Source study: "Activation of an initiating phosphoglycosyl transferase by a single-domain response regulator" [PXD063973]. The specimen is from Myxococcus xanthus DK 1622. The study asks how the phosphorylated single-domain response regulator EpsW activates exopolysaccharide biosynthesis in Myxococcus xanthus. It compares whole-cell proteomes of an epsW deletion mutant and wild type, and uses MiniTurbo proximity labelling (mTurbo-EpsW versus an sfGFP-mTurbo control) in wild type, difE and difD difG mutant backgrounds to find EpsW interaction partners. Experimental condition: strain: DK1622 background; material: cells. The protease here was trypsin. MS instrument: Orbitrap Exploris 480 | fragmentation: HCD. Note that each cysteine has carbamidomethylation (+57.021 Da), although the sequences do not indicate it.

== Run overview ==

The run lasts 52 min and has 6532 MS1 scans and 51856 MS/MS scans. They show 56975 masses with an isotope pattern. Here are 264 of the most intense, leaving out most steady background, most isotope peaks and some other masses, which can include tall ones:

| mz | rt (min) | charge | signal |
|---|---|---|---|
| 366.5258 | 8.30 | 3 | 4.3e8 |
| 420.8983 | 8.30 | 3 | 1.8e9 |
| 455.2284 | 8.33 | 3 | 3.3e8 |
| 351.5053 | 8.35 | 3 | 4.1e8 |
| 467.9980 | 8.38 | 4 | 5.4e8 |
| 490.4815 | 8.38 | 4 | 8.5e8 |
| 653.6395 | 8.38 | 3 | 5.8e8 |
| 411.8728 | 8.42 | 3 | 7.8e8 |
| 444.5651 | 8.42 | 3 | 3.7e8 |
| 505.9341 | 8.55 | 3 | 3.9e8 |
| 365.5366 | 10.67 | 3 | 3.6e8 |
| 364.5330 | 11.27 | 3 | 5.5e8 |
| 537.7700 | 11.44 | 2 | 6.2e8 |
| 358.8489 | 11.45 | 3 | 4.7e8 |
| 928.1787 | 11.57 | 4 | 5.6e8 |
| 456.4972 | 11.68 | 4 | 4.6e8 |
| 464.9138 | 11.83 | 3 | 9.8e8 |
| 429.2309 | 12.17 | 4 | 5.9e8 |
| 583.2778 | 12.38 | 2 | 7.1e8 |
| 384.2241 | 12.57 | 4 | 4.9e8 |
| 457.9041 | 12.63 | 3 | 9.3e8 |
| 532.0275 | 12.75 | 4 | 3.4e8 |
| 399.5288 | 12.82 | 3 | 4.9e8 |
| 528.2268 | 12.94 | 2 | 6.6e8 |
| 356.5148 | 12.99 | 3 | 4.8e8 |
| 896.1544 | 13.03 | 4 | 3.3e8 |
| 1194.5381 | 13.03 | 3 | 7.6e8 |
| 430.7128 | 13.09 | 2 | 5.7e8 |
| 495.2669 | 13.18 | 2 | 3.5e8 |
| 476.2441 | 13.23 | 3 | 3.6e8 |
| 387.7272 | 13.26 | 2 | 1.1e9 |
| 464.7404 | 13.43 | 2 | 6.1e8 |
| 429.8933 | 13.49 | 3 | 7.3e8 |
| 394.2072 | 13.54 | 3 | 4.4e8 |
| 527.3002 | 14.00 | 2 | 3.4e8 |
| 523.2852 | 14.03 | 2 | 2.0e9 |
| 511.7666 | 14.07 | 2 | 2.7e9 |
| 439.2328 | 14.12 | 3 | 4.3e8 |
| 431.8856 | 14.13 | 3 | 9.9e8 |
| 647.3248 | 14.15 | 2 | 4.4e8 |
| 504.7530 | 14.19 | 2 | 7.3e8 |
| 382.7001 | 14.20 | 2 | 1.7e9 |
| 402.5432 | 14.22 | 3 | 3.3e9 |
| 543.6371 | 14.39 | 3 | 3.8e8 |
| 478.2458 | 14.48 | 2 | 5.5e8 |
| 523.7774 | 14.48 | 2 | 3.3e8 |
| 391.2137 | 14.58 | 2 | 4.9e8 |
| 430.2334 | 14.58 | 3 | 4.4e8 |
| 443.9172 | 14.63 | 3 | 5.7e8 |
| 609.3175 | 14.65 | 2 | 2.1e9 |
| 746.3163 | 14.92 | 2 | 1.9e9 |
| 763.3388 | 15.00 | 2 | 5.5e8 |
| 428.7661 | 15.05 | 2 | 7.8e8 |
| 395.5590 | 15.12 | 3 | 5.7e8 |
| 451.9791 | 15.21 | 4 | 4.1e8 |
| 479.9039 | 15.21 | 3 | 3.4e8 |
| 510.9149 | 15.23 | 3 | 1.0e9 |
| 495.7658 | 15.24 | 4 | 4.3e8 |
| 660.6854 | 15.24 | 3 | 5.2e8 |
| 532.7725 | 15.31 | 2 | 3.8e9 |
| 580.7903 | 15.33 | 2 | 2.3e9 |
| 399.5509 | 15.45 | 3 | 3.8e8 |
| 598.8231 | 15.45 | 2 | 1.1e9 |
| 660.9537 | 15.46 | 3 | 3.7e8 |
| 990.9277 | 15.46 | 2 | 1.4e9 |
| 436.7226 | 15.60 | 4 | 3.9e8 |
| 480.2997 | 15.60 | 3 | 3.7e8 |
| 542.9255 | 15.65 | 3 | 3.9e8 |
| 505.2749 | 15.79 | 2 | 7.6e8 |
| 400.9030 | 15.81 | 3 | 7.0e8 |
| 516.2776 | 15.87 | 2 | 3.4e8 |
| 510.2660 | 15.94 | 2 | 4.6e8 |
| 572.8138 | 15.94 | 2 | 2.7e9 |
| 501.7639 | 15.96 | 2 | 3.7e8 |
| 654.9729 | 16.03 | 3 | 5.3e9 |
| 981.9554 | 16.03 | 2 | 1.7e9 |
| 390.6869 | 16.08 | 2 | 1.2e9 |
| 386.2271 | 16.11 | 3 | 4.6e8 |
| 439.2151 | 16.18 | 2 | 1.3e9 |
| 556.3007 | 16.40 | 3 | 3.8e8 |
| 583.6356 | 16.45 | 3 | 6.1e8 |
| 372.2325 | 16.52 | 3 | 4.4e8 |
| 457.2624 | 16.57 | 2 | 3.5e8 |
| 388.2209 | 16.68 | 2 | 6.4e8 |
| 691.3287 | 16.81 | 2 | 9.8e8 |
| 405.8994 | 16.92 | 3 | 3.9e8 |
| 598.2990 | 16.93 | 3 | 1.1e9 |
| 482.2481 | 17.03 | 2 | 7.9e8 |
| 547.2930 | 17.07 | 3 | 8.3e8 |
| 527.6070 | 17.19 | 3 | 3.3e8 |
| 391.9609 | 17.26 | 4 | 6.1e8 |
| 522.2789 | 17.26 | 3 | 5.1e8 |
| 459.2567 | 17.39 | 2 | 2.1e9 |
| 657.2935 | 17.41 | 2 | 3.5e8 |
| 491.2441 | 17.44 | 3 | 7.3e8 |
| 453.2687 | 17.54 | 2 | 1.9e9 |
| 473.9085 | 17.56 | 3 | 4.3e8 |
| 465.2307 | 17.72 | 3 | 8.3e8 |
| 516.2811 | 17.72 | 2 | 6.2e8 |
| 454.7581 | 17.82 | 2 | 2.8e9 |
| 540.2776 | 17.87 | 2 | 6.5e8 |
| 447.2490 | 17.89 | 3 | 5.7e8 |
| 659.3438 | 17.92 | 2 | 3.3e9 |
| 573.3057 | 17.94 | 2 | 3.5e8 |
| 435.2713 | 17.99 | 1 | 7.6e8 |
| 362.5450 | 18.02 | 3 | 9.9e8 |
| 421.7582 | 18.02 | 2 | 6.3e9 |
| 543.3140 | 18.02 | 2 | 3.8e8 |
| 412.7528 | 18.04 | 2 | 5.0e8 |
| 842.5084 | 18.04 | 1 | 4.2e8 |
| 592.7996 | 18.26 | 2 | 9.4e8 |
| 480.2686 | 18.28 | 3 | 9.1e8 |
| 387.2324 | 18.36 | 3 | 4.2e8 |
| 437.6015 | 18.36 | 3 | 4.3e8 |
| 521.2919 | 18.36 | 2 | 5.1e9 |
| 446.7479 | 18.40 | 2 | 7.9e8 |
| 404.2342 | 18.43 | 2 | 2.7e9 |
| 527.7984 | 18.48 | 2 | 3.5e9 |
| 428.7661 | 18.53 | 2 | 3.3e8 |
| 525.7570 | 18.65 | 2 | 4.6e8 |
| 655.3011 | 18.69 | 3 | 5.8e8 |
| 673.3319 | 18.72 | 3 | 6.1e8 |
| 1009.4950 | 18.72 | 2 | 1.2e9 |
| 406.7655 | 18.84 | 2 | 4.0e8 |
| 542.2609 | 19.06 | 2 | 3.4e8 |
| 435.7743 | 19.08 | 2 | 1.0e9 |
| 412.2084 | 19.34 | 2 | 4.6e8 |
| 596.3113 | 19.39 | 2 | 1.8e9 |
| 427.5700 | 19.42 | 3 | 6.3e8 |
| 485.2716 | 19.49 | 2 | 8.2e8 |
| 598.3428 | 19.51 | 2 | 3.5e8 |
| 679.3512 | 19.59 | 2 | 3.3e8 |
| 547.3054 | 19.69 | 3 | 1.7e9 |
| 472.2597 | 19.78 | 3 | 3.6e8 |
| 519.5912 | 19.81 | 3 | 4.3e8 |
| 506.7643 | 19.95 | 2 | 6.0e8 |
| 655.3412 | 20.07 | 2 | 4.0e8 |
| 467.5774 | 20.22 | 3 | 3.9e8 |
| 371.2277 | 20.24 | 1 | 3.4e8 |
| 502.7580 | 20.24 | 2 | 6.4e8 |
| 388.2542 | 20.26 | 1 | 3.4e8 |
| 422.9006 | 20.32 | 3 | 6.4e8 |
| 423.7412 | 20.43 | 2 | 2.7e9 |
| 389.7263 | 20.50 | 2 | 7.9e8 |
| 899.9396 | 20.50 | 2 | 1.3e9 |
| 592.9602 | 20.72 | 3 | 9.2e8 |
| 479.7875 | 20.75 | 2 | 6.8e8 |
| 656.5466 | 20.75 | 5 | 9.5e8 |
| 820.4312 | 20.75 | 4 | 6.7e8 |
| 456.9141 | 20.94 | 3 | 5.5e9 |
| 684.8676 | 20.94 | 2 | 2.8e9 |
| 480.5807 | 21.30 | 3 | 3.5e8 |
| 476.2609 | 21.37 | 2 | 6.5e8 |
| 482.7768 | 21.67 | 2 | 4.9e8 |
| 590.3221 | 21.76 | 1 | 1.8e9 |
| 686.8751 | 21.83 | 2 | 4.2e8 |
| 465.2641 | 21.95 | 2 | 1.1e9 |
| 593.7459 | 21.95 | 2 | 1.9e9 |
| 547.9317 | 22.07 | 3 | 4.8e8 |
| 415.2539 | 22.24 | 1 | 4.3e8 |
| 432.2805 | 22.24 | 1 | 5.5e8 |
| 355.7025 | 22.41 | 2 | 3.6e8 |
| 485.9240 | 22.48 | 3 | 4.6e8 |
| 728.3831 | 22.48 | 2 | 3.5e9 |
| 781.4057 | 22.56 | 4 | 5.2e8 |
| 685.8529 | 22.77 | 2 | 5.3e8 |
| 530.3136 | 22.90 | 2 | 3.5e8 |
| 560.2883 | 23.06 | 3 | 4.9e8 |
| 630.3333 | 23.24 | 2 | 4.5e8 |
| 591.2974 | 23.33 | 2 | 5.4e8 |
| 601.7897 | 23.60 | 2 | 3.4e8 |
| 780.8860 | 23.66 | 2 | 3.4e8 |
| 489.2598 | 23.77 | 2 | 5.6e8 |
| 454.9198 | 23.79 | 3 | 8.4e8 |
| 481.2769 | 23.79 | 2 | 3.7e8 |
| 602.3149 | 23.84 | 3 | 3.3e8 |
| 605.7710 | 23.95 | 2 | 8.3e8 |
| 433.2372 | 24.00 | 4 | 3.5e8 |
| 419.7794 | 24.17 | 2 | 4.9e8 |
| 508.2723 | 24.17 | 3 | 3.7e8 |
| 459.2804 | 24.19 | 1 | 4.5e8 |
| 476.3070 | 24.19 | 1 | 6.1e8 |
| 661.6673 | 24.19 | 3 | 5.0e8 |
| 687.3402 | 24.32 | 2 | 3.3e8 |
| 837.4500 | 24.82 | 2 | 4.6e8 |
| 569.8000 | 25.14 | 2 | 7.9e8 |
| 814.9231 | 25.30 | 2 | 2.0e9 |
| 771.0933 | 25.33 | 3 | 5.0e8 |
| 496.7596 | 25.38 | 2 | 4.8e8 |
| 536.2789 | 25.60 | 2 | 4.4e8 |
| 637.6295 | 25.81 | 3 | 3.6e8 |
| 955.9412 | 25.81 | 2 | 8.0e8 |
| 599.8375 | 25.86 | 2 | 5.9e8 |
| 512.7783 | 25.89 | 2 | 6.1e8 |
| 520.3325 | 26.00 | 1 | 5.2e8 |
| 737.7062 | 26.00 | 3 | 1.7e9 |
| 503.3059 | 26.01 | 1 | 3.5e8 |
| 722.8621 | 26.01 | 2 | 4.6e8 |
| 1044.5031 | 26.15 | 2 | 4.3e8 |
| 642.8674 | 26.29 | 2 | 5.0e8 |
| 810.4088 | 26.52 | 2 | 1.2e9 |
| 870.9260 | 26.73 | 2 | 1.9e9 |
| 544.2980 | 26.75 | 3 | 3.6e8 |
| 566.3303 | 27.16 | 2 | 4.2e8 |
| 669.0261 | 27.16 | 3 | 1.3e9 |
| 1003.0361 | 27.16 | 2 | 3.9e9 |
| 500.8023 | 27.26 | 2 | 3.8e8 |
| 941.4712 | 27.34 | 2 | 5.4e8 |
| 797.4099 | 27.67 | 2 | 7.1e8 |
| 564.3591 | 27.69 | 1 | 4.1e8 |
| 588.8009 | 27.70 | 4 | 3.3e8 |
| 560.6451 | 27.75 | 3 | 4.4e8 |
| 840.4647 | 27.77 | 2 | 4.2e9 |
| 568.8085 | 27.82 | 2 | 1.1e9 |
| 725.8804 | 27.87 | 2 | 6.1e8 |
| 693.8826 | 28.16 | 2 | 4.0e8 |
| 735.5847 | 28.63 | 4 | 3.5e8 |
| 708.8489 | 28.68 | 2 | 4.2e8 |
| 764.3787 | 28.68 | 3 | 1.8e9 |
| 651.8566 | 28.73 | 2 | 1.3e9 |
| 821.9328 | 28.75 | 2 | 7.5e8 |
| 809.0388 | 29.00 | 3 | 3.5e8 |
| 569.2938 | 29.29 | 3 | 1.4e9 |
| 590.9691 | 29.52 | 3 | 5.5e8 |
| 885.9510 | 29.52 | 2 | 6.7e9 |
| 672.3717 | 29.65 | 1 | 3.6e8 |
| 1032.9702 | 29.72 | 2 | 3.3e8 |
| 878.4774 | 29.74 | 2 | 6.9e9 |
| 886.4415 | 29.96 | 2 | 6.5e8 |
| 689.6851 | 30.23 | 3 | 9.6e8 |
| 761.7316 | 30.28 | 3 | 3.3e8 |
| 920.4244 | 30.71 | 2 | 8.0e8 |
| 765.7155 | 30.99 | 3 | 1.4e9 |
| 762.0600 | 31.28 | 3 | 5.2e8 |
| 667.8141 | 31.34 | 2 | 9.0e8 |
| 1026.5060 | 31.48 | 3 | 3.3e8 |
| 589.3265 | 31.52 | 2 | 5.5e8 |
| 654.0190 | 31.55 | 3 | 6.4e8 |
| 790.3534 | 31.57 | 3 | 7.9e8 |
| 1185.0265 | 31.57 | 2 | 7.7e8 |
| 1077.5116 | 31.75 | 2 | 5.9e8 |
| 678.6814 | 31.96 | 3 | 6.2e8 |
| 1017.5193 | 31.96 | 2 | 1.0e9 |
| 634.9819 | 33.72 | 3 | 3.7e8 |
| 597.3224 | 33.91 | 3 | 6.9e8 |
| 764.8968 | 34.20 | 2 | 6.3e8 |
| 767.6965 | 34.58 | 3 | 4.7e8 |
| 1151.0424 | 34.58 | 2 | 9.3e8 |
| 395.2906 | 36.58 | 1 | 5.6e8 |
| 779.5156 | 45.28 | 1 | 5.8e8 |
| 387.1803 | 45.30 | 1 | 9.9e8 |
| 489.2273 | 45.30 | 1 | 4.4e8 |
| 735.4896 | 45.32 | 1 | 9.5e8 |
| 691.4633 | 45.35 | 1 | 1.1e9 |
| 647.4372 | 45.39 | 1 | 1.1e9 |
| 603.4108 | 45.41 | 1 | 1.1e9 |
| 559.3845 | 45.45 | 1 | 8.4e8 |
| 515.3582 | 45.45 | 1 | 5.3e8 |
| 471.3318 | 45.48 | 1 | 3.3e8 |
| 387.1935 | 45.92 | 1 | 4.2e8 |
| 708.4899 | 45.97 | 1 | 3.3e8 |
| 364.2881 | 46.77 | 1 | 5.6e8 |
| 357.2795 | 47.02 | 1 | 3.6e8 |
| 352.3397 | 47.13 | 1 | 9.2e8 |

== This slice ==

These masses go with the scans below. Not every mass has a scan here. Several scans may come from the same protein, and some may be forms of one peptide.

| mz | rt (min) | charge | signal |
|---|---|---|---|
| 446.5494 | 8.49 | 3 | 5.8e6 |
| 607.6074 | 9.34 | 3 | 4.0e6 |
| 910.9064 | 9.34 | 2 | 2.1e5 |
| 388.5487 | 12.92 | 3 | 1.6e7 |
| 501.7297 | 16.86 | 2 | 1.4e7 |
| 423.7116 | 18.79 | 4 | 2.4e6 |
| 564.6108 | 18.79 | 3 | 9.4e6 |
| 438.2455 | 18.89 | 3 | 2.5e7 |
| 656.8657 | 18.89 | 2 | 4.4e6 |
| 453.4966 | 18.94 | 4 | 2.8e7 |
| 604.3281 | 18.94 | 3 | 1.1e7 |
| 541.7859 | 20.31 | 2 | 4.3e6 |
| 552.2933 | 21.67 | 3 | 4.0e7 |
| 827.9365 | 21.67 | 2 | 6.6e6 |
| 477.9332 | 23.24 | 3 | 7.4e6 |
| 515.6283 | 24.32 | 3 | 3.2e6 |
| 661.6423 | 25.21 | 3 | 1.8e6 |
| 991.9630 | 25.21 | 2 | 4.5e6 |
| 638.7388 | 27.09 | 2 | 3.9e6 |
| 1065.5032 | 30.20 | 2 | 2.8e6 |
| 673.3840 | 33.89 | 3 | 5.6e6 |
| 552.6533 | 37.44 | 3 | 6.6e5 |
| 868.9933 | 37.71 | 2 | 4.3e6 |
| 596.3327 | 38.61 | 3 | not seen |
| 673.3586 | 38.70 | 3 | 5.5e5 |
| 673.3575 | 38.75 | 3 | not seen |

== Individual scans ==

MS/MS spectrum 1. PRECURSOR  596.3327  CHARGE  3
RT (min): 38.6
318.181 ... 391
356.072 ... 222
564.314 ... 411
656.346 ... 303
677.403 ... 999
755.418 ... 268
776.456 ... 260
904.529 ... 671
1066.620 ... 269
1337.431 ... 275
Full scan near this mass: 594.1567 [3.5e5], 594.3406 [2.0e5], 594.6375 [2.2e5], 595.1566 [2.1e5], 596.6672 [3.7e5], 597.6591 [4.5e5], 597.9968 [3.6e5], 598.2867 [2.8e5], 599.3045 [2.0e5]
Best candidate: MAKPLDVQQVLELFR
Probability correct: 90%
Protein: Response regulator (BHS09_05610, A0A4Y6AXJ5)
Peak labels: y4 564.314 | b6 656.346 | y5 677.403 | b7 755.418 | y6 776.456 | y7 904.529

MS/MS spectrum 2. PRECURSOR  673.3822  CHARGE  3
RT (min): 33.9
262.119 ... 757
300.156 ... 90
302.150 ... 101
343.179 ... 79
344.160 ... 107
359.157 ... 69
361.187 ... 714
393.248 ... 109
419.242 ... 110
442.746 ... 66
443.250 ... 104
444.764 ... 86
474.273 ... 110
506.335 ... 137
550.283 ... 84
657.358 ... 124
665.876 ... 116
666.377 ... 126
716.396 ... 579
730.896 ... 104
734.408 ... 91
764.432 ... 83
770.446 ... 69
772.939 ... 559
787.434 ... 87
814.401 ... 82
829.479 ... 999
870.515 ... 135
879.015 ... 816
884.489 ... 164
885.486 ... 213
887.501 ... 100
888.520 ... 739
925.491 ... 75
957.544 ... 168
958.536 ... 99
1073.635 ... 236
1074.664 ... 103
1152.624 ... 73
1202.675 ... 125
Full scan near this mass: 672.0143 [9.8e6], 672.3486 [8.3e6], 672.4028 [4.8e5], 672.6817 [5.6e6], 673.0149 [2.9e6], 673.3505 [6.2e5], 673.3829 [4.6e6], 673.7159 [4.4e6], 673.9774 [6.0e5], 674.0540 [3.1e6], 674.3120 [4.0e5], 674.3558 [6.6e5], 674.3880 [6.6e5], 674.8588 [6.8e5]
Best candidate: NFVLLTQEGKPGLDIFVK
Probability correct: 99%
Protein: CRISPR-associated protein, Csd3 family (csd3, Q1CWU3)
Peak labels: b2 262.119 | b3-H2O 343.179 | b3-NH3 344.160 | int(TQE) 359.157 | b3 361.187 | y3 393.248 | y8++ 444.764 | b4 474.273 | y4 506.335 | y12-NH3++ 657.358 | y12++ 665.876 | y12++ M+1 666.377 | y13++ 716.396 | y14-NH3++ 764.432 | y14++ 772.939 | y15++ 829.479 | y8-H2O 870.515 | y16++ 879.015 | y8 888.520 | y10 1073.635 | y11 1202.675

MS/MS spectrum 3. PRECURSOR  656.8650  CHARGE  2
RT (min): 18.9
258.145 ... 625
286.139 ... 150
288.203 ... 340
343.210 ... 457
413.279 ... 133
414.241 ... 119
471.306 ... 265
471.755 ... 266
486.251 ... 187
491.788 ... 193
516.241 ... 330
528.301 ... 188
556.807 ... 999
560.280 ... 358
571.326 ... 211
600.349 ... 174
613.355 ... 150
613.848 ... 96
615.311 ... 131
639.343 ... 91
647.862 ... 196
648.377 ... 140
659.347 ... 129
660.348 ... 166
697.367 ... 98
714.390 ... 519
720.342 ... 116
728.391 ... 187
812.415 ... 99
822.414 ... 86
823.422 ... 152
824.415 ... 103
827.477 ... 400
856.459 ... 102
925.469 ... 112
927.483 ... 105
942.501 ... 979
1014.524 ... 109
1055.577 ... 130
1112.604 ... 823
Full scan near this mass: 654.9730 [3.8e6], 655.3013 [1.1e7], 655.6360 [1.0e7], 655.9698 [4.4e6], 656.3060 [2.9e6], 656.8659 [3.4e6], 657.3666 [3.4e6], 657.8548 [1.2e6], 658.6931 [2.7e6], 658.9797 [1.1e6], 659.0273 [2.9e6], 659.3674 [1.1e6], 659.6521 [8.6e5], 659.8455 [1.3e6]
Best candidate: SLGIDLNEKPAR
Probability correct: 99%
Protein: CRISPR-associated protein, Csd3 family (csd3, Q1CWU3)
Peak labels: b3 258.145 | int(GID) 286.139 | y3 343.210 | y7++ 414.241 | y4 471.306 | y8++ 471.755 | b5 486.251 | y9++ 528.301 | y10++ 556.807 | y5 600.349 | y11++ 613.355 | prec-H2O++ 647.862 | y6-NH3 697.367 | y6 714.390 | b8-H2O 824.415 | y7 827.477 | y8-NH3 925.469 | y8 942.501 | y9 1055.577 | y10 1112.604

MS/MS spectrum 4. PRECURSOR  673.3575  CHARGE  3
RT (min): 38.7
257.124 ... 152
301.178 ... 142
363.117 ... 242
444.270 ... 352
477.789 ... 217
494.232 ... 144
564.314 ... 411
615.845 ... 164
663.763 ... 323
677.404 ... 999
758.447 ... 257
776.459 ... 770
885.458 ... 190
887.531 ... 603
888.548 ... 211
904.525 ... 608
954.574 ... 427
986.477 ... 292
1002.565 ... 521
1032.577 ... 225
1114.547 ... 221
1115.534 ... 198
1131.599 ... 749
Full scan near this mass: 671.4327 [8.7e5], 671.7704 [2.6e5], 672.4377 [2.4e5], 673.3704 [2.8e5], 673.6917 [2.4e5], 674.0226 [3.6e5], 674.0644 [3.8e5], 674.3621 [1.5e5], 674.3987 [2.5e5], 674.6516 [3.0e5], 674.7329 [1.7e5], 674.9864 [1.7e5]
Against scan 1, the neutral mass is about 231.07 Da heavier. Recurring here: that scan's y4, y5, y6 and y7. Moved by the same mass: that scan's b7 to 986.477 (b9 here).
Best candidate: ACMAKPLDVQQVLELFR
Probability correct: 90%
Protein: Response regulator (BHS09_05610, A0A4Y6AXJ5)
Peak labels: int(QQ) 257.124 | b3 363.117 | y4 564.314 | y5 677.404 | y6-H2O 758.447 | y6 776.459 | y7 904.525 | b9 986.477 | y8 1032.577 | b10 1114.547

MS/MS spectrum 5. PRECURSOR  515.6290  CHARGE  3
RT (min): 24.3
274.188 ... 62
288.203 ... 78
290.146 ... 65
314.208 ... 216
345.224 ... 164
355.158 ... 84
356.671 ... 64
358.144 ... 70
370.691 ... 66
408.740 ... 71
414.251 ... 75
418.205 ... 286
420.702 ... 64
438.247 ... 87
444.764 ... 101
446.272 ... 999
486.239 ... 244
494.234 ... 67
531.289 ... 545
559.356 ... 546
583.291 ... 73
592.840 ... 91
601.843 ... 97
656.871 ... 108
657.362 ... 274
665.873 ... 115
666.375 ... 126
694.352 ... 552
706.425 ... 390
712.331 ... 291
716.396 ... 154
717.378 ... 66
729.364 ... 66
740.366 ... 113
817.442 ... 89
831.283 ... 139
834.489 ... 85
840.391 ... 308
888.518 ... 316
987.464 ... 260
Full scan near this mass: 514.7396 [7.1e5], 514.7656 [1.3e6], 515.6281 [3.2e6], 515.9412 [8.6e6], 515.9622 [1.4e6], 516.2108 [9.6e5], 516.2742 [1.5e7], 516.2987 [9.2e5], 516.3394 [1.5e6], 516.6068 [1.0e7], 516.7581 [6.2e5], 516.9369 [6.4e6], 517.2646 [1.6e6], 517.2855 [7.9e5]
Against scan 2, this peptide measures about 473.26 Da lighter. The peaks in common include that scan's y8, y8++, y12++ and y13++.
Best candidate: LTQEGKPGLDIFVK
Probability correct: 65%
Protein: CRISPR-associated protein, Csd3 family (csd3, Q1CWU3), if the peptide is right
Peak labels: y8++ 444.764 | y11-H2O++ 592.840 | y11++ 601.843 | y12-H2O++ 656.871 | b6 657.362 | y12++ 665.873 | y12++ M+1 666.375 | y13++ 716.396 | y8 888.518

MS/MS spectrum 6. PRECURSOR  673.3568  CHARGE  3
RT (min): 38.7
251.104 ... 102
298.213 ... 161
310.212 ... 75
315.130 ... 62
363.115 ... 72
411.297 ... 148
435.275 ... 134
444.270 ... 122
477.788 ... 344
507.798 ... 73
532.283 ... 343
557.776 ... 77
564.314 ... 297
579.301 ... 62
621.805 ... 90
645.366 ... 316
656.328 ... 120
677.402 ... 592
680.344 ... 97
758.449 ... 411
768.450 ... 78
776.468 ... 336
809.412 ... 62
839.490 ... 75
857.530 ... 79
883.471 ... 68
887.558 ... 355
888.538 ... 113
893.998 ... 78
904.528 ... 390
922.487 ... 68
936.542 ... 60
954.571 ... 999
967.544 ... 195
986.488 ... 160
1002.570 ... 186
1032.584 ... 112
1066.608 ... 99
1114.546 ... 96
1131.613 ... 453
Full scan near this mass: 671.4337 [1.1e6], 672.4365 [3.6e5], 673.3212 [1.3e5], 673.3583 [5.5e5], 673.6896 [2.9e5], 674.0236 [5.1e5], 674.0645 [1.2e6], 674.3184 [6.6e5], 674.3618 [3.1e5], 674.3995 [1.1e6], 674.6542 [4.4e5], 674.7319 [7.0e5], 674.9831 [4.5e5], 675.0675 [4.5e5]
The same precursor as scan 4 and at about the same time. Shared peaks include that scan's b3, b9, b10, y4, y5, y6, y7 and y8.
Best candidate: ACMAKPLDVQQVLELFR
Probability correct: 99%
Protein: Response regulator (BHS09_05610, A0A4Y6AXJ5)
Peak labels: b3 363.115 | y3 435.275 | y8-H2O++ 507.798 | b10++ 557.776 | y4 564.314 | b11++ 621.805 | y5 677.402 | y6-H2O 758.449 | y6 776.468 | y15++ 893.998 | y7 904.528 | b16++ 922.487 | b9 986.488 | y8 1032.584 | b10 1114.546

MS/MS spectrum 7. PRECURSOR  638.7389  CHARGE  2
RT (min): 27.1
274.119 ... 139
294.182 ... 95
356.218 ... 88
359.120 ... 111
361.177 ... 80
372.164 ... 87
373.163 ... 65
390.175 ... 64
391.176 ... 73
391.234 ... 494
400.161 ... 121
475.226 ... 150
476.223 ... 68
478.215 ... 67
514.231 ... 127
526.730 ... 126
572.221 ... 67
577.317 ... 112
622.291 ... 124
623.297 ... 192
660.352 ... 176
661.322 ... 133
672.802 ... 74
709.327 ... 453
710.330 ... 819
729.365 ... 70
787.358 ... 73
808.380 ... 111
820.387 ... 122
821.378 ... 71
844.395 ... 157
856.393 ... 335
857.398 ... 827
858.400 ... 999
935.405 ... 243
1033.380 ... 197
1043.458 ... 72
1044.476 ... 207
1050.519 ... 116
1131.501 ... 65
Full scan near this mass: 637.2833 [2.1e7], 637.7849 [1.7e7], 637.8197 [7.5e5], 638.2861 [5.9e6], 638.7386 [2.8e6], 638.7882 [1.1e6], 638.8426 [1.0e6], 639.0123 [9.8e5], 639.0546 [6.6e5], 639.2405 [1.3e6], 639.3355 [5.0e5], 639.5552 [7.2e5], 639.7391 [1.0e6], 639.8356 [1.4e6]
Best candidate: no peptide assigned

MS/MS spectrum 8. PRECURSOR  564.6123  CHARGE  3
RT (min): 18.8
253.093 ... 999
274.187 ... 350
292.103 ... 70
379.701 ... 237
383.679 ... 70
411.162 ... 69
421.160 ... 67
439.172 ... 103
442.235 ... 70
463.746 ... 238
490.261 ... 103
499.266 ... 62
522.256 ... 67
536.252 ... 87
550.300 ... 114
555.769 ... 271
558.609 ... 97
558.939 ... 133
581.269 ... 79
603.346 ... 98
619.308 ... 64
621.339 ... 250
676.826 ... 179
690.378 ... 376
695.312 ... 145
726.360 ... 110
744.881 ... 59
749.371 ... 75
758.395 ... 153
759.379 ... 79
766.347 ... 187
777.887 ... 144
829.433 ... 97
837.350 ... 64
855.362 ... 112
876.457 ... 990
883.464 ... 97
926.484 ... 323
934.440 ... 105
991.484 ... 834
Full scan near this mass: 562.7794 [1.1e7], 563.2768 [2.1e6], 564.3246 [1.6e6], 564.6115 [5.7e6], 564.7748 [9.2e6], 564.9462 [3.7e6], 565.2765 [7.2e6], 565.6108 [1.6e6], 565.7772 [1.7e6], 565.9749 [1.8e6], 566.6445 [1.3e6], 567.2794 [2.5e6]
Best candidate: HGSELGNAPAHALFDR
Probability correct: 99%
Protein: CRISPR-associated protein, Csd3 family (csd3, Q1CWU3)
Peak labels: y6++ 379.701 | b8++ 383.679 | b4 411.162 | y8++ 463.746 | y9-H2O++ 490.261 | y9++ 499.266 | b11++ 536.252 | y4 550.300 | prec-H2O+++ 558.609 | prec-NH3+++ 558.939 | b6 581.269 | b13-H2O++ 619.308 | y5 621.339 | b7 695.312 | y14++ 749.371 | y6 758.395 | b8 766.347 | y15++ 777.887 | y7 829.433 | y8 926.484 | b10 934.440
Probable second peptide in the scan: HDWSLSEVR, 2+, precursor 564.78. Ions: b2 253.093 | y2 274.187 | b3 439.172 | y5 603.346 | y6 690.378 | b7 855.362 | y7 876.457 | y8 991.484

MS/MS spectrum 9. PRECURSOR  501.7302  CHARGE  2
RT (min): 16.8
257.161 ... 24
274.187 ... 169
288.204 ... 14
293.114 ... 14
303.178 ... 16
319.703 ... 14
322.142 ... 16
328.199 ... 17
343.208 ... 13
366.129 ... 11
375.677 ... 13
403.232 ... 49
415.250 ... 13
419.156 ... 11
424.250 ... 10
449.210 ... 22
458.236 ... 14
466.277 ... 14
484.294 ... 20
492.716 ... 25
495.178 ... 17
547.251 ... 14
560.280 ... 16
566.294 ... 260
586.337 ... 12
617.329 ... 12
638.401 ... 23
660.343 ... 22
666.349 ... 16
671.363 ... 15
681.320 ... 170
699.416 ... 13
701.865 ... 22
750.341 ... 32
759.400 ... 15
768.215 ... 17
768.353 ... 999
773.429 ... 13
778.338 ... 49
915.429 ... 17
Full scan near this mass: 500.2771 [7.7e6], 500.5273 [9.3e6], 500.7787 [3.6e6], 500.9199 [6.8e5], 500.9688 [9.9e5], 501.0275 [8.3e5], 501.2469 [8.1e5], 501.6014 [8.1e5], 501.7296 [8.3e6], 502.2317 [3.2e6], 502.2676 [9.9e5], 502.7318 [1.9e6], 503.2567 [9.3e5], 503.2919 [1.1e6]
Best candidate: SFSDYEVR
Probability correct: 99%
Protein: CRISPR-associated protein, Csd3 family (csd3, Q1CWU3)
Peak labels: y2-NH3 257.161 | y2 274.187 | int(YE) 293.114 | b3 322.142 | int(SDY) 366.129 | y6-H2O++ 375.677 | y3 403.232 | b4-H2O 419.156 | y7-H2O++ 449.210 | y4 566.294 | y5 681.320 | y6-H2O 750.341 | y6 768.353 | y7 915.429

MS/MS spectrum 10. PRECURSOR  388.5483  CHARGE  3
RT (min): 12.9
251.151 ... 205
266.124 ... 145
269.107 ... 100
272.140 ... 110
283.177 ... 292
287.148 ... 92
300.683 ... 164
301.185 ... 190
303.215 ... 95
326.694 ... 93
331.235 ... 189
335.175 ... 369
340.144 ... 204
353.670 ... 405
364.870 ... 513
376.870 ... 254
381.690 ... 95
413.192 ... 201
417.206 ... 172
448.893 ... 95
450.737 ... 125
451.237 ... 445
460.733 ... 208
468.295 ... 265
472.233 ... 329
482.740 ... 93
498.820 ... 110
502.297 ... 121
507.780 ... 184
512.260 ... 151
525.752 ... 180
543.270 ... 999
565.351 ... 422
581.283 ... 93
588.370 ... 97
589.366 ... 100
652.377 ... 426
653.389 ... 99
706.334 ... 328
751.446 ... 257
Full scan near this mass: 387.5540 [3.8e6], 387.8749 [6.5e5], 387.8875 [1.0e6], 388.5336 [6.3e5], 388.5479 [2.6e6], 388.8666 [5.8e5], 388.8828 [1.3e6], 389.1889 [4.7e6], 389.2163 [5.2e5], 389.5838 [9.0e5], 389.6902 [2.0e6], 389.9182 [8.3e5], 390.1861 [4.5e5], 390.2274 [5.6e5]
Best candidate: AHGFVSPHLAK
Probability correct: 99%
Protein: CRISPR-associated protein, Csd3 family (csd3, Q1CWU3)
Peak labels: b3 266.124 | y5++ 283.177 | y6++ 326.694 | y3 331.235 | y10+++ 364.870 | b4 413.192 | b8++ 417.206 | y4 468.295 | b5 512.260 | y5 565.351 | b6-H2O 581.283 | y6 652.377 | y7 751.446

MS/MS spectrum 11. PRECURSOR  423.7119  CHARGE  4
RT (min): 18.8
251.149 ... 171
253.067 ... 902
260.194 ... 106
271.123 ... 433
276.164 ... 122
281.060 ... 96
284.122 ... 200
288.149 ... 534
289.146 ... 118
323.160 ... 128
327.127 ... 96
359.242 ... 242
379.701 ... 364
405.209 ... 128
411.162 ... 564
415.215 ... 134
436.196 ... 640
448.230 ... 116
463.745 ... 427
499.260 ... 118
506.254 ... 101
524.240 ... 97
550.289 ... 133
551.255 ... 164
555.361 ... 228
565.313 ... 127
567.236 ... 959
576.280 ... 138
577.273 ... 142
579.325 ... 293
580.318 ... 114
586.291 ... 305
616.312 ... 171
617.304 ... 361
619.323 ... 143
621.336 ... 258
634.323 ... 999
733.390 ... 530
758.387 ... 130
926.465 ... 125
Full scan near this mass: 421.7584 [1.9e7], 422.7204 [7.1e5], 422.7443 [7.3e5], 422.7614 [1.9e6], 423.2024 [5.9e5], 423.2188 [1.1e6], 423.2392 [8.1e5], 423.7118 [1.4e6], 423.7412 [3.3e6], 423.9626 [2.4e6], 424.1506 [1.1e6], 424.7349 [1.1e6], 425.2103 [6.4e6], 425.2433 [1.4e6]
The same neutral mass as scan 8, in a different charge state and at about the same time. Shared peaks include that scan's b4, y4, y5, y6, y6++, y8, y8++ and y9++.
Best candidate: HGSELGNAPAHALFDR
Probability correct: 99%
Protein: CRISPR-associated protein, Csd3 family (csd3, Q1CWU3)
Peak labels: y6++ 379.701 | b4 411.162 | y7++ 415.215 | y8++ 463.745 | y9++ 499.260 | b5 524.240 | y4 550.289 | y11-NH3++ 576.280 | y5 621.336 | y6 758.387 | y8 926.465

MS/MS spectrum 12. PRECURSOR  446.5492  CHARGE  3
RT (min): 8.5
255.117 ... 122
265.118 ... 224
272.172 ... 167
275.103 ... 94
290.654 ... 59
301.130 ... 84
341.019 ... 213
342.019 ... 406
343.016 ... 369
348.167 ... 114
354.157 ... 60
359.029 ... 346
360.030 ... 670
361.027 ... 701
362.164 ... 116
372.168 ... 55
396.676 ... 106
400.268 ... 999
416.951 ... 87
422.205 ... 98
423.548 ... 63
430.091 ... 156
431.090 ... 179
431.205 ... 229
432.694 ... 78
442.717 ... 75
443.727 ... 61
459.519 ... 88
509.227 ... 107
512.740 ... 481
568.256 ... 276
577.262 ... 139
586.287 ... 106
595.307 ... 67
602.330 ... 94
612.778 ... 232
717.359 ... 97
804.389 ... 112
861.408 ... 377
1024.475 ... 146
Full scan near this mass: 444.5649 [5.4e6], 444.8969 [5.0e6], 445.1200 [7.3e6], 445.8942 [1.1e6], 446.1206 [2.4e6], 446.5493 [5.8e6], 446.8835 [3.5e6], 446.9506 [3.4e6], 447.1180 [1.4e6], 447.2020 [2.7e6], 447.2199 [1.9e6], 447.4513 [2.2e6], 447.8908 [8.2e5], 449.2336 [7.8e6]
Best candidate: ELAYTGGDVDAAR
Probability correct: 60%
Protein: Enoyl-CoA hydratase/isomerase family protein (MXAN_5841, Q1D045), if the peptide is right
Peak labels: y8-NH3++ 372.168 | y9-H2O++ 422.205 | y9++ 431.205 | y10++ 512.740 | y9 861.408 | y10 1024.475

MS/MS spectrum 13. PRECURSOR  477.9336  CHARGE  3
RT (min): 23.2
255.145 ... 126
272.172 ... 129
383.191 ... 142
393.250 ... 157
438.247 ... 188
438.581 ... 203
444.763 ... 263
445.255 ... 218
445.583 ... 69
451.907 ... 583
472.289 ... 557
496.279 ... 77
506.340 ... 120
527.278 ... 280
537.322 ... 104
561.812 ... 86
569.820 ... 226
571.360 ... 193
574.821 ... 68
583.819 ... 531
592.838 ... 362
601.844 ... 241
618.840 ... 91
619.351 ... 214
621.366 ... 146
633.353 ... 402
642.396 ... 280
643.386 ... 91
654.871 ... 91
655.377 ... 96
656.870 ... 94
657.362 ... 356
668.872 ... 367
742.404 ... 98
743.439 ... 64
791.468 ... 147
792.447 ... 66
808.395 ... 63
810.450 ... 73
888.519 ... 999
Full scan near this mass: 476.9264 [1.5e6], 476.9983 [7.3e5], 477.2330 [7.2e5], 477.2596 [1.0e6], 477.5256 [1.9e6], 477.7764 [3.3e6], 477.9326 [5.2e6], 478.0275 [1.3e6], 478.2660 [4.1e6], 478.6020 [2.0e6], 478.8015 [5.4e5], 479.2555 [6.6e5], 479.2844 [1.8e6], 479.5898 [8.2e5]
Relative to scan 2, this peptide measures about 586.35 Da lighter. The peaks in common include scan 2's y3, y4, y8 and y8++.
Best candidate: TQEGKPGLDIFVK
Probability correct: 99%
Protein: CRISPR-associated protein, Csd3 family (csd3, Q1CWU3)
Peak labels: int(PGLD) 383.191 | y3 393.250 | y8++ 444.763 | int(PGLDI) 496.279 | y4 506.340 | y10++ 537.322 | y11-H2O++ 592.838 | y11++ 601.844 | y5 621.366 | y12-H2O++ 656.870 | y12-NH3++ 657.362 | y7 791.468 | y8 888.519

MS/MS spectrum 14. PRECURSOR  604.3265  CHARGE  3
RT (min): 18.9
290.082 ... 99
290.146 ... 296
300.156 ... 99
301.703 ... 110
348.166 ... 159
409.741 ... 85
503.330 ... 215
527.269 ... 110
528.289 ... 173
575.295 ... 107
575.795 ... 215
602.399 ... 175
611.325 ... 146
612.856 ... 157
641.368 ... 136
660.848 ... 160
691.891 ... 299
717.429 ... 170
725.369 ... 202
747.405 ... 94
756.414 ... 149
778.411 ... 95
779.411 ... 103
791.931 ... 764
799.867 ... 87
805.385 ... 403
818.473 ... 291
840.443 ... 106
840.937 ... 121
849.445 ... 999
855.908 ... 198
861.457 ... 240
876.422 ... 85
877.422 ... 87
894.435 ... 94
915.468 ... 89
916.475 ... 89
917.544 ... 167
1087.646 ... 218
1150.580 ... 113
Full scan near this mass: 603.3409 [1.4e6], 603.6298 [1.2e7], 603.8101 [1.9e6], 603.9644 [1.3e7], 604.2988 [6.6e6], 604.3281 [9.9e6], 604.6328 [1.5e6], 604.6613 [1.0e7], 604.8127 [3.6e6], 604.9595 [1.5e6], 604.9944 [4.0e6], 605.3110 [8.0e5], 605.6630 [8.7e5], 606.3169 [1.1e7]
Best candidate: IDAETGHGLVTDVSLKR
Probability correct: 99%
Protein: CRISPR-associated protein, Csd3 family (csd3, Q1CWU3)
Peak labels: b3 300.156 | y5++ 301.703 | y7++ 409.741 | y4 503.330 | y15+++ 528.289 | y5 602.399 | y11++ 612.856 | y12++ 641.368 | y13++ 691.891 | y6 717.429 | y14-H2O++ 747.405 | y14++ 756.414 | y15++ 791.931 | y7 818.473 | y16-H2O++ 840.443 | y16-NH3++ 840.937 | y16++ 849.445 | b9-H2O 876.422 | b9-H2O M+1 877.422 | b9 894.435 | y8 917.544 | y10 1087.646

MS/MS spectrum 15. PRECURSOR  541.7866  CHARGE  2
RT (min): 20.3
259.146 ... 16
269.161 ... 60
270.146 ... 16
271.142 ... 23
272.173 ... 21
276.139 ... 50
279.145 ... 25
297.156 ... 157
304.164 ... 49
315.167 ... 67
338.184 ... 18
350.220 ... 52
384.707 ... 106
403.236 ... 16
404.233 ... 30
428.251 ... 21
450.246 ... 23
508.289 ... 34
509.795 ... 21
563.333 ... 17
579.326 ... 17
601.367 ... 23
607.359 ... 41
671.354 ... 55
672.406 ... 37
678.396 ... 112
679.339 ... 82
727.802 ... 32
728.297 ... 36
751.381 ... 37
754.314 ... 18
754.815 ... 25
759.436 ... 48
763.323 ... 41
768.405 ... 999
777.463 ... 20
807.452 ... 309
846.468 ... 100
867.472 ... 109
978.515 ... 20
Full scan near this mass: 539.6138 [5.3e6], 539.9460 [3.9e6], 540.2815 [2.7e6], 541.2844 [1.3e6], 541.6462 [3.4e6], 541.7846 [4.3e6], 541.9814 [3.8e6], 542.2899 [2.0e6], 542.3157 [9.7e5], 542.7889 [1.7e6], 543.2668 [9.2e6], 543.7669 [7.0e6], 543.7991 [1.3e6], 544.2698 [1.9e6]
Best candidate: NTVPYGLYR
Probability correct: 90%
Protein: CRISPR-associated protein, Csd3 family (csd3, Q1CWU3)
Peak labels: b3-H2O 297.156 | b3 315.167 | y2 338.184 | y6++ 384.707 | y4 508.289 | y5 671.354 | y6-NH3 751.381 | y6 768.405 | y7 867.472
Probable second peptide in the scan: VHIVTGAVSSAQNIVK, 3+, precursor 541.65. Ions: b3 350.220 | y5 601.367 | b6 607.359 | y6 672.406 | b7 678.396 | y7 759.436 | b8 777.463 | y8 846.468

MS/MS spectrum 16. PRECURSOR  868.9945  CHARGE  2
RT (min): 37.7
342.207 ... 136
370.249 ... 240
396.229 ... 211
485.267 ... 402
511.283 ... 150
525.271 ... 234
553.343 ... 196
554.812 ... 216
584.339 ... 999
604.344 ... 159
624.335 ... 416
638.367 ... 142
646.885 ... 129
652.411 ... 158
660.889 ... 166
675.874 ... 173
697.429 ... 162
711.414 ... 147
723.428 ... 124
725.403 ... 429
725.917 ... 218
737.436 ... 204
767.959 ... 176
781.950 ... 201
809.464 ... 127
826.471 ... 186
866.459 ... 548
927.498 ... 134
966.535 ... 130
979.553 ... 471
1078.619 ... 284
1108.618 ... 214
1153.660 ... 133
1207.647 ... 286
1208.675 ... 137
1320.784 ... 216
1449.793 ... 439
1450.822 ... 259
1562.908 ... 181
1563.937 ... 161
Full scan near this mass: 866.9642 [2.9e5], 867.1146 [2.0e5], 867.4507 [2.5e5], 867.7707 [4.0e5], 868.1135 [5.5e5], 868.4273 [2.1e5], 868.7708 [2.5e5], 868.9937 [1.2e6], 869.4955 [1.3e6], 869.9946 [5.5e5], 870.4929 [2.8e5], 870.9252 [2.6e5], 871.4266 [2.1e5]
Best candidate: VDKAGLPQGIEVLELVG
Probability correct: 99%
Protein: CRISPR-associated protein, Csd3 family (csd3, Q1CWU3)
Peak labels: int(IEV) 342.207 | int(KAGL) 370.249 | b4-H2O 396.229 | int(PQGIE) 525.271 | b11++ 554.812 | b6 584.339 | b12++ 604.344 | b13++ 660.889 | b14++ 725.403 | b15++ 781.950 | b8 809.464 | b9 866.459 | b10 979.553 | b11 1108.618 | y11 1153.660 | b12 1207.647 | b13 1320.784 | b14 1449.793 | b15 1562.908

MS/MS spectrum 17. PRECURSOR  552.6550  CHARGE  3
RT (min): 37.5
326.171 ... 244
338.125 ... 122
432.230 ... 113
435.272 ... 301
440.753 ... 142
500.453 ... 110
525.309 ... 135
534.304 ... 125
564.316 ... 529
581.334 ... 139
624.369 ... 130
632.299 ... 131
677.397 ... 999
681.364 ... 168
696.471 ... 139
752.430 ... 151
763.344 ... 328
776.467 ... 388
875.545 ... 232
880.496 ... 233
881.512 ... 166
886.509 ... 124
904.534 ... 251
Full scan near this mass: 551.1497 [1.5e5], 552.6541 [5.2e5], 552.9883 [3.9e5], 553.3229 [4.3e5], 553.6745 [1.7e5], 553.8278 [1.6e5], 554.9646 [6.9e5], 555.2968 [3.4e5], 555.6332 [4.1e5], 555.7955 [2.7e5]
Relative to scan 1, this peptide measures about 131.03 Da lighter. Recurring here: that scan's y4, y5, y6 and y7. Shifted by that mass: that scan's b6 to 525.309 (b5 here).
Best candidate: AKPLDVQQVLELFR
Probability correct: 99%
Protein: Response regulator (BHS09_05610, A0A4Y6AXJ5)
Peak labels: int(PLD) 326.171 | b8-NH3++ 432.230 | y3 435.272 | b8++ 440.753 | b5 525.309 | y4 564.316 | b6 624.369 | y5 677.397 | b7 752.430 | y6 776.467 | b8 880.496 | y7-H2O 886.509 | y7 904.534

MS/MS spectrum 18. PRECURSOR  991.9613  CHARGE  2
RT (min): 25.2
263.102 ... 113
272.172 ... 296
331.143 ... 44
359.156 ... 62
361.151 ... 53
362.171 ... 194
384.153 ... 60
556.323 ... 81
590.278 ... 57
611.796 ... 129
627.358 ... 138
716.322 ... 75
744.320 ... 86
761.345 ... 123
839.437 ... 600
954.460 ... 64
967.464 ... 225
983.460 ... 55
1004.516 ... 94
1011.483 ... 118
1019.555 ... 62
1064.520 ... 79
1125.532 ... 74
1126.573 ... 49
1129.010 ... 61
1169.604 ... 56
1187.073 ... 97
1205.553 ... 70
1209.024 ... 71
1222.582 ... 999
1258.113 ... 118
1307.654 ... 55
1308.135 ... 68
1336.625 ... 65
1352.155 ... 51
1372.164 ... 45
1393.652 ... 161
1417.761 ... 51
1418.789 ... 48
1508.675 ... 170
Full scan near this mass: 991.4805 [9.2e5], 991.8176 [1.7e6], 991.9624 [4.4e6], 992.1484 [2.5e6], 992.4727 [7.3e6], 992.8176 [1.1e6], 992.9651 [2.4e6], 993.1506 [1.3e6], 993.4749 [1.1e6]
Best candidate: FDVLDGNPNGDPDAGNLPR
Probability correct: 99%
Protein: CRISPR-associated protein, Csd3 family (csd3, Q1CWU3)
Peak labels: b2 263.102 | y2 272.172 | b3 362.171 | int(DGNP) 384.153 | y5 556.323 | b5 590.278 | y12++ 611.796 | y6 627.358 | b7-NH3 744.320 | b7 761.345 | y8 839.437 | y9 954.460 | prec-NH3++ 983.460 | y10 1011.483 | y11 1125.532 | y12-NH3 1205.553 | y12 1222.582 | y13 1336.625 | y14 1393.652 | y15 1508.675

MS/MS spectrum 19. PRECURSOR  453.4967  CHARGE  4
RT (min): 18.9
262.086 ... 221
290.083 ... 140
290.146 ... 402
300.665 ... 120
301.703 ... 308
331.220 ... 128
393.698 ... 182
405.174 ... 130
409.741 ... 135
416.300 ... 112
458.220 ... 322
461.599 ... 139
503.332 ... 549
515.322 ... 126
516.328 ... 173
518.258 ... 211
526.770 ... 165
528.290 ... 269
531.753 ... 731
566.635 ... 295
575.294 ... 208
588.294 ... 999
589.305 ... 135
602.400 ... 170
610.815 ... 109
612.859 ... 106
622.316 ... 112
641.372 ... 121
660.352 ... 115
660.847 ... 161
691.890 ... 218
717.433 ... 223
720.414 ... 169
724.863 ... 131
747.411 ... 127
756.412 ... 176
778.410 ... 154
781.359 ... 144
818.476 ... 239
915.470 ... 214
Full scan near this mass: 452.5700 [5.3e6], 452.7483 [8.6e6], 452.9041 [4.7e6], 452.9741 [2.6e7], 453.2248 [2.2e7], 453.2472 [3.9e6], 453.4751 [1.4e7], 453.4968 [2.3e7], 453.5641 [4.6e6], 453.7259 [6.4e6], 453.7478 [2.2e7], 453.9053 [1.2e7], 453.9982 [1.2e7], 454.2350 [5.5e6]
Same neutral mass as scan 14, in a different charge state and at about the same time. Recurring here: that scan's y6, y7, y7++, y11++, y12++, y13++, y14++ and y15+++.
Best candidate: IDAETGHGLVTDVSLKR
Probability correct: 99%
Protein: CRISPR-associated protein, Csd3 family (csd3, Q1CWU3)
Peak labels: y5++ 301.703 | y7++ 409.741 | y3 416.300 | y13+++ 461.599 | y4 503.332 | y15+++ 528.290 | y16+++ 566.635 | y5 602.400 | y11++ 612.859 | y12++ 641.372 | y13++ 691.890 | y6 717.433 | y14-H2O++ 747.411 | y14++ 756.412 | b8 781.359 | y7 818.476
Probable second peptide in the scan: VTCEVAPHHFILDDR, 4+, precursor 452.97. Ions: y2 290.146 | y3 405.174 | y4 518.258 | y6 778.410 | y7 915.470

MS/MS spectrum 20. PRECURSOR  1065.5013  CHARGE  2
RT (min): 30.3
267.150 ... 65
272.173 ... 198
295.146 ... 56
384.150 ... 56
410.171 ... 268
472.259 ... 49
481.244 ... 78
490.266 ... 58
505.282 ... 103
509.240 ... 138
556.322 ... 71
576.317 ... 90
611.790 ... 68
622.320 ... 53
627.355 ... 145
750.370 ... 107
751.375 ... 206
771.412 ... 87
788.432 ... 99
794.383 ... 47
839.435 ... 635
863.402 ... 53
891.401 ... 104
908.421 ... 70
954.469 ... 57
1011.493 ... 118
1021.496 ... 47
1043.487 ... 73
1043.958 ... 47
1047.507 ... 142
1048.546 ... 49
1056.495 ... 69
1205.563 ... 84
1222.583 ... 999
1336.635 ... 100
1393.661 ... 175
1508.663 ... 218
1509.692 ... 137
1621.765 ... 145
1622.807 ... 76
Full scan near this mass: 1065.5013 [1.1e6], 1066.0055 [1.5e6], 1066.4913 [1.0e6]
Relative to scan 18, this peptide measures about 147.08 Da heavier. The peaks in common include scan 18's y8, y9, y10, y12, y12++, y13, y14 and y15. Shifted by that mass: that scan's b2 to 410.171 (b3 here), b3 to 509.240 (b4 here), b7 to 908.421 (b8 here).
Best candidate: FFDVLDGNPNGDPDAGNLPR
Probability correct: 99%
Protein: CRISPR-associated protein, Csd3 family (csd3, Q1CWU3)
Peak labels: a2 267.150 | y2 272.173 | b2 295.146 | int(DGNP) 384.150 | b3 410.171 | a4 481.244 | b4 509.240 | y5 556.322 | y12++ 611.790 | b5 622.320 | y6 627.355 | b7 794.383 | y8 839.435 | b8-NH3 891.401 | b8 908.421 | y9 954.469 | y10 1011.493 | prec-H2O++ 1056.495 | y12-NH3 1205.563 | y12 1222.583 | y13 1336.635 | y14 1393.661 | y15 1508.663 | y16 1621.765

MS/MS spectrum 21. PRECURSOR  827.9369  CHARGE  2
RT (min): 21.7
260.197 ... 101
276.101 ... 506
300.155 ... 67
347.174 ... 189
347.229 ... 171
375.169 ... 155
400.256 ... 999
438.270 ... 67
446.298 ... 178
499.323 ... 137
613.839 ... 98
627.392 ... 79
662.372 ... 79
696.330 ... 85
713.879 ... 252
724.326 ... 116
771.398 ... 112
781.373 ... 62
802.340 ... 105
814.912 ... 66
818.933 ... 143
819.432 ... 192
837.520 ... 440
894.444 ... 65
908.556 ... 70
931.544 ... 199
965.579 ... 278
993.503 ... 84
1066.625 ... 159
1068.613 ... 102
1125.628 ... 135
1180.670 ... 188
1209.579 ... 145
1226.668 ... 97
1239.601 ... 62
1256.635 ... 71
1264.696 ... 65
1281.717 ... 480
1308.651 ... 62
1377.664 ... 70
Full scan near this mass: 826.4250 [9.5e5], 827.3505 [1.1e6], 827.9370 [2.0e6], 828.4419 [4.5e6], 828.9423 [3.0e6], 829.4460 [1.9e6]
Relative to scan 14, the neutral mass is about 156.10 Da lighter. The peaks in common include that scan's b3. Shifted by that mass, divided by the ion's charge: that scan's y4 to 347.229 (y3 here), y5 to 446.298 (y4 here), y7 to 662.372 (y6 here), y10 to 931.544 (y9 here), y13++ to 613.839 (y12++ here).
Best candidate: IDAETGHGLVTDVSLK
Probability correct: 99%
Protein: CRISPR-associated protein, Csd3 family (csd3, Q1CWU3)
Peak labels: y2 260.197 | b3 300.155 | y3 347.229 | y4 446.298 | y12++ 613.839 | y6 662.372 | a7 696.330 | y14++ 713.879 | b7 724.326 | y15++ 771.398 | prec-H2O++ 818.933 | prec-NH3++ 819.432 | y9 931.544 | b10 993.503 | y10 1068.613 | y11 1125.628 | b12 1209.579 | y12 1226.668 | b13 1308.651 | b14-H2O 1377.664

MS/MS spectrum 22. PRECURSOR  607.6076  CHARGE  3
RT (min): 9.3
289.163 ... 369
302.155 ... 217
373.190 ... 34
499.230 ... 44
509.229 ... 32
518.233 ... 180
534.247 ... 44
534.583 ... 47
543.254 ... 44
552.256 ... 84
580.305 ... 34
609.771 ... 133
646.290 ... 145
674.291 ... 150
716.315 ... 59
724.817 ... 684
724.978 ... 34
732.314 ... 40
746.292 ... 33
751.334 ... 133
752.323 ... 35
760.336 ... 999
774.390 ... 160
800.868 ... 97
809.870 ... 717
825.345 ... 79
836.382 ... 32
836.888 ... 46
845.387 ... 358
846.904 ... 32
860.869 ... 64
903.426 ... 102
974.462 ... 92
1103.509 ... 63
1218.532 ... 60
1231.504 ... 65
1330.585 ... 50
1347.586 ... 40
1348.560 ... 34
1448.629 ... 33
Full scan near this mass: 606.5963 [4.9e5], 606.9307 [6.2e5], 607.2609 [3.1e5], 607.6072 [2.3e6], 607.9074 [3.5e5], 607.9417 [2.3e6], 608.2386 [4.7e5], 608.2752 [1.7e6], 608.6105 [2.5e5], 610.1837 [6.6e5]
Best candidate: MAVATEDEAEKQGGDNR
Probability correct: 99%
Protein: CRISPR-associated protein, Csd3 family (csd3, Q1CWU3)
Peak labels: y2 289.163 | b3 302.155 | b4 373.190 | y5 518.233 | y10-H2O++ 543.254 | y10++ 552.256 | y11++ 609.771 | y6 646.290 | y12++ 674.291 | y13++ 724.817 | y14-H2O++ 751.334 | y14++ 760.336 | y7 774.390 | y15-H2O++ 800.868 | y15++ 809.870 | y16-H2O++ 836.382 | y16-H2O++ M+1 836.888 | y16++ 845.387 | y8 903.426 | y9 974.462 | y10 1103.509 | y11 1218.532 | y12 1347.586 | y13 1448.629

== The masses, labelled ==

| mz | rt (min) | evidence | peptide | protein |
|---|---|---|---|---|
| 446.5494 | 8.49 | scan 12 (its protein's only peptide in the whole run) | ELAYTGGDVDAAR (uncertain) | Enoyl-CoA hydratase/isomerase family protein (Q1D045), if the peptide is right (rests on one peptide) |
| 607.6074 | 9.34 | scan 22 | MAVATEDEAEKQGGDNR | csd3 |
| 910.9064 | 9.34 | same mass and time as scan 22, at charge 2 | MAVATEDEAEKQGGDNR | csd3 |
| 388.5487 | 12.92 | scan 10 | AHGFVSPHLAK | csd3 |
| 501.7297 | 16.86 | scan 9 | SFSDYEVR | csd3 |
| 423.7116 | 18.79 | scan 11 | HGSELGNAPAHALFDR | csd3 |
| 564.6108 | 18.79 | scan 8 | HGSELGNAPAHALFDR | csd3 |
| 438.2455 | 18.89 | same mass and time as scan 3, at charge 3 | SLGIDLNEKPAR | csd3 |
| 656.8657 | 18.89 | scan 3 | SLGIDLNEKPAR | csd3 |
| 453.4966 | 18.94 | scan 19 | IDAETGHGLVTDVSLKR | csd3 |
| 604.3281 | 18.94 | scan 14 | IDAETGHGLVTDVSLKR | csd3 |
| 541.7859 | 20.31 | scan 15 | NTVPYGLYR | csd3 |
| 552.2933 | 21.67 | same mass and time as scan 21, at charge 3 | IDAETGHGLVTDVSLK | csd3 |
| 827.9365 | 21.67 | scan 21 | IDAETGHGLVTDVSLK | csd3 |
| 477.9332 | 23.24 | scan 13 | TQEGKPGLDIFVK | csd3 |
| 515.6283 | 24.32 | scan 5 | LTQEGKPGLDIFVK (uncertain) | csd3, if the peptide is right |
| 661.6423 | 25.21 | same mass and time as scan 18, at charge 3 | FDVLDGNPNGDPDAGNLPR | csd3 |
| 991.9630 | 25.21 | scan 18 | FDVLDGNPNGDPDAGNLPR | csd3 |
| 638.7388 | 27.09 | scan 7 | unknown | - |
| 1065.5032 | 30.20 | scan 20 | FFDVLDGNPNGDPDAGNLPR | csd3 |
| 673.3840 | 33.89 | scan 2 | NFVLLTQEGKPGLDIFVK | csd3 |
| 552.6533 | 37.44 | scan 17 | AKPLDVQQVLELFR | Response regulator (A0A4Y6AXJ5) |
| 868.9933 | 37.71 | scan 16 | VDKAGLPQGIEVLELVG | csd3 |
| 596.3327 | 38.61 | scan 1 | MAKPLDVQQVLELFR | Response regulator (A0A4Y6AXJ5) |
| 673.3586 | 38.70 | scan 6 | ACMAKPLDVQQVLELFR | Response regulator (A0A4Y6AXJ5) |
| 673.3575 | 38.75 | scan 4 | ACMAKPLDVQQVLELFR | Response regulator (A0A4Y6AXJ5) |

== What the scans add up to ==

- Scans 1, 4, 6 and 17: 3 peptides of Response regulator (BHS09_05610, A0A4Y6AXJ5). These scans cover residues 181-197 of its 206 residues.
- Scans 2, 3, 8, 9, 10, 11, 13, 14, 15, 16, 18, 19, 20, 21 and 22: 13 peptides of CRISPR-associated protein, Csd3 family (csd3, Q1CWU3). These scans cover residues 13-49, 53-70, 85-96, 169-185, 191-210, 251-266 and 280-304 of its 304 residues. Scan 5 may belong here too.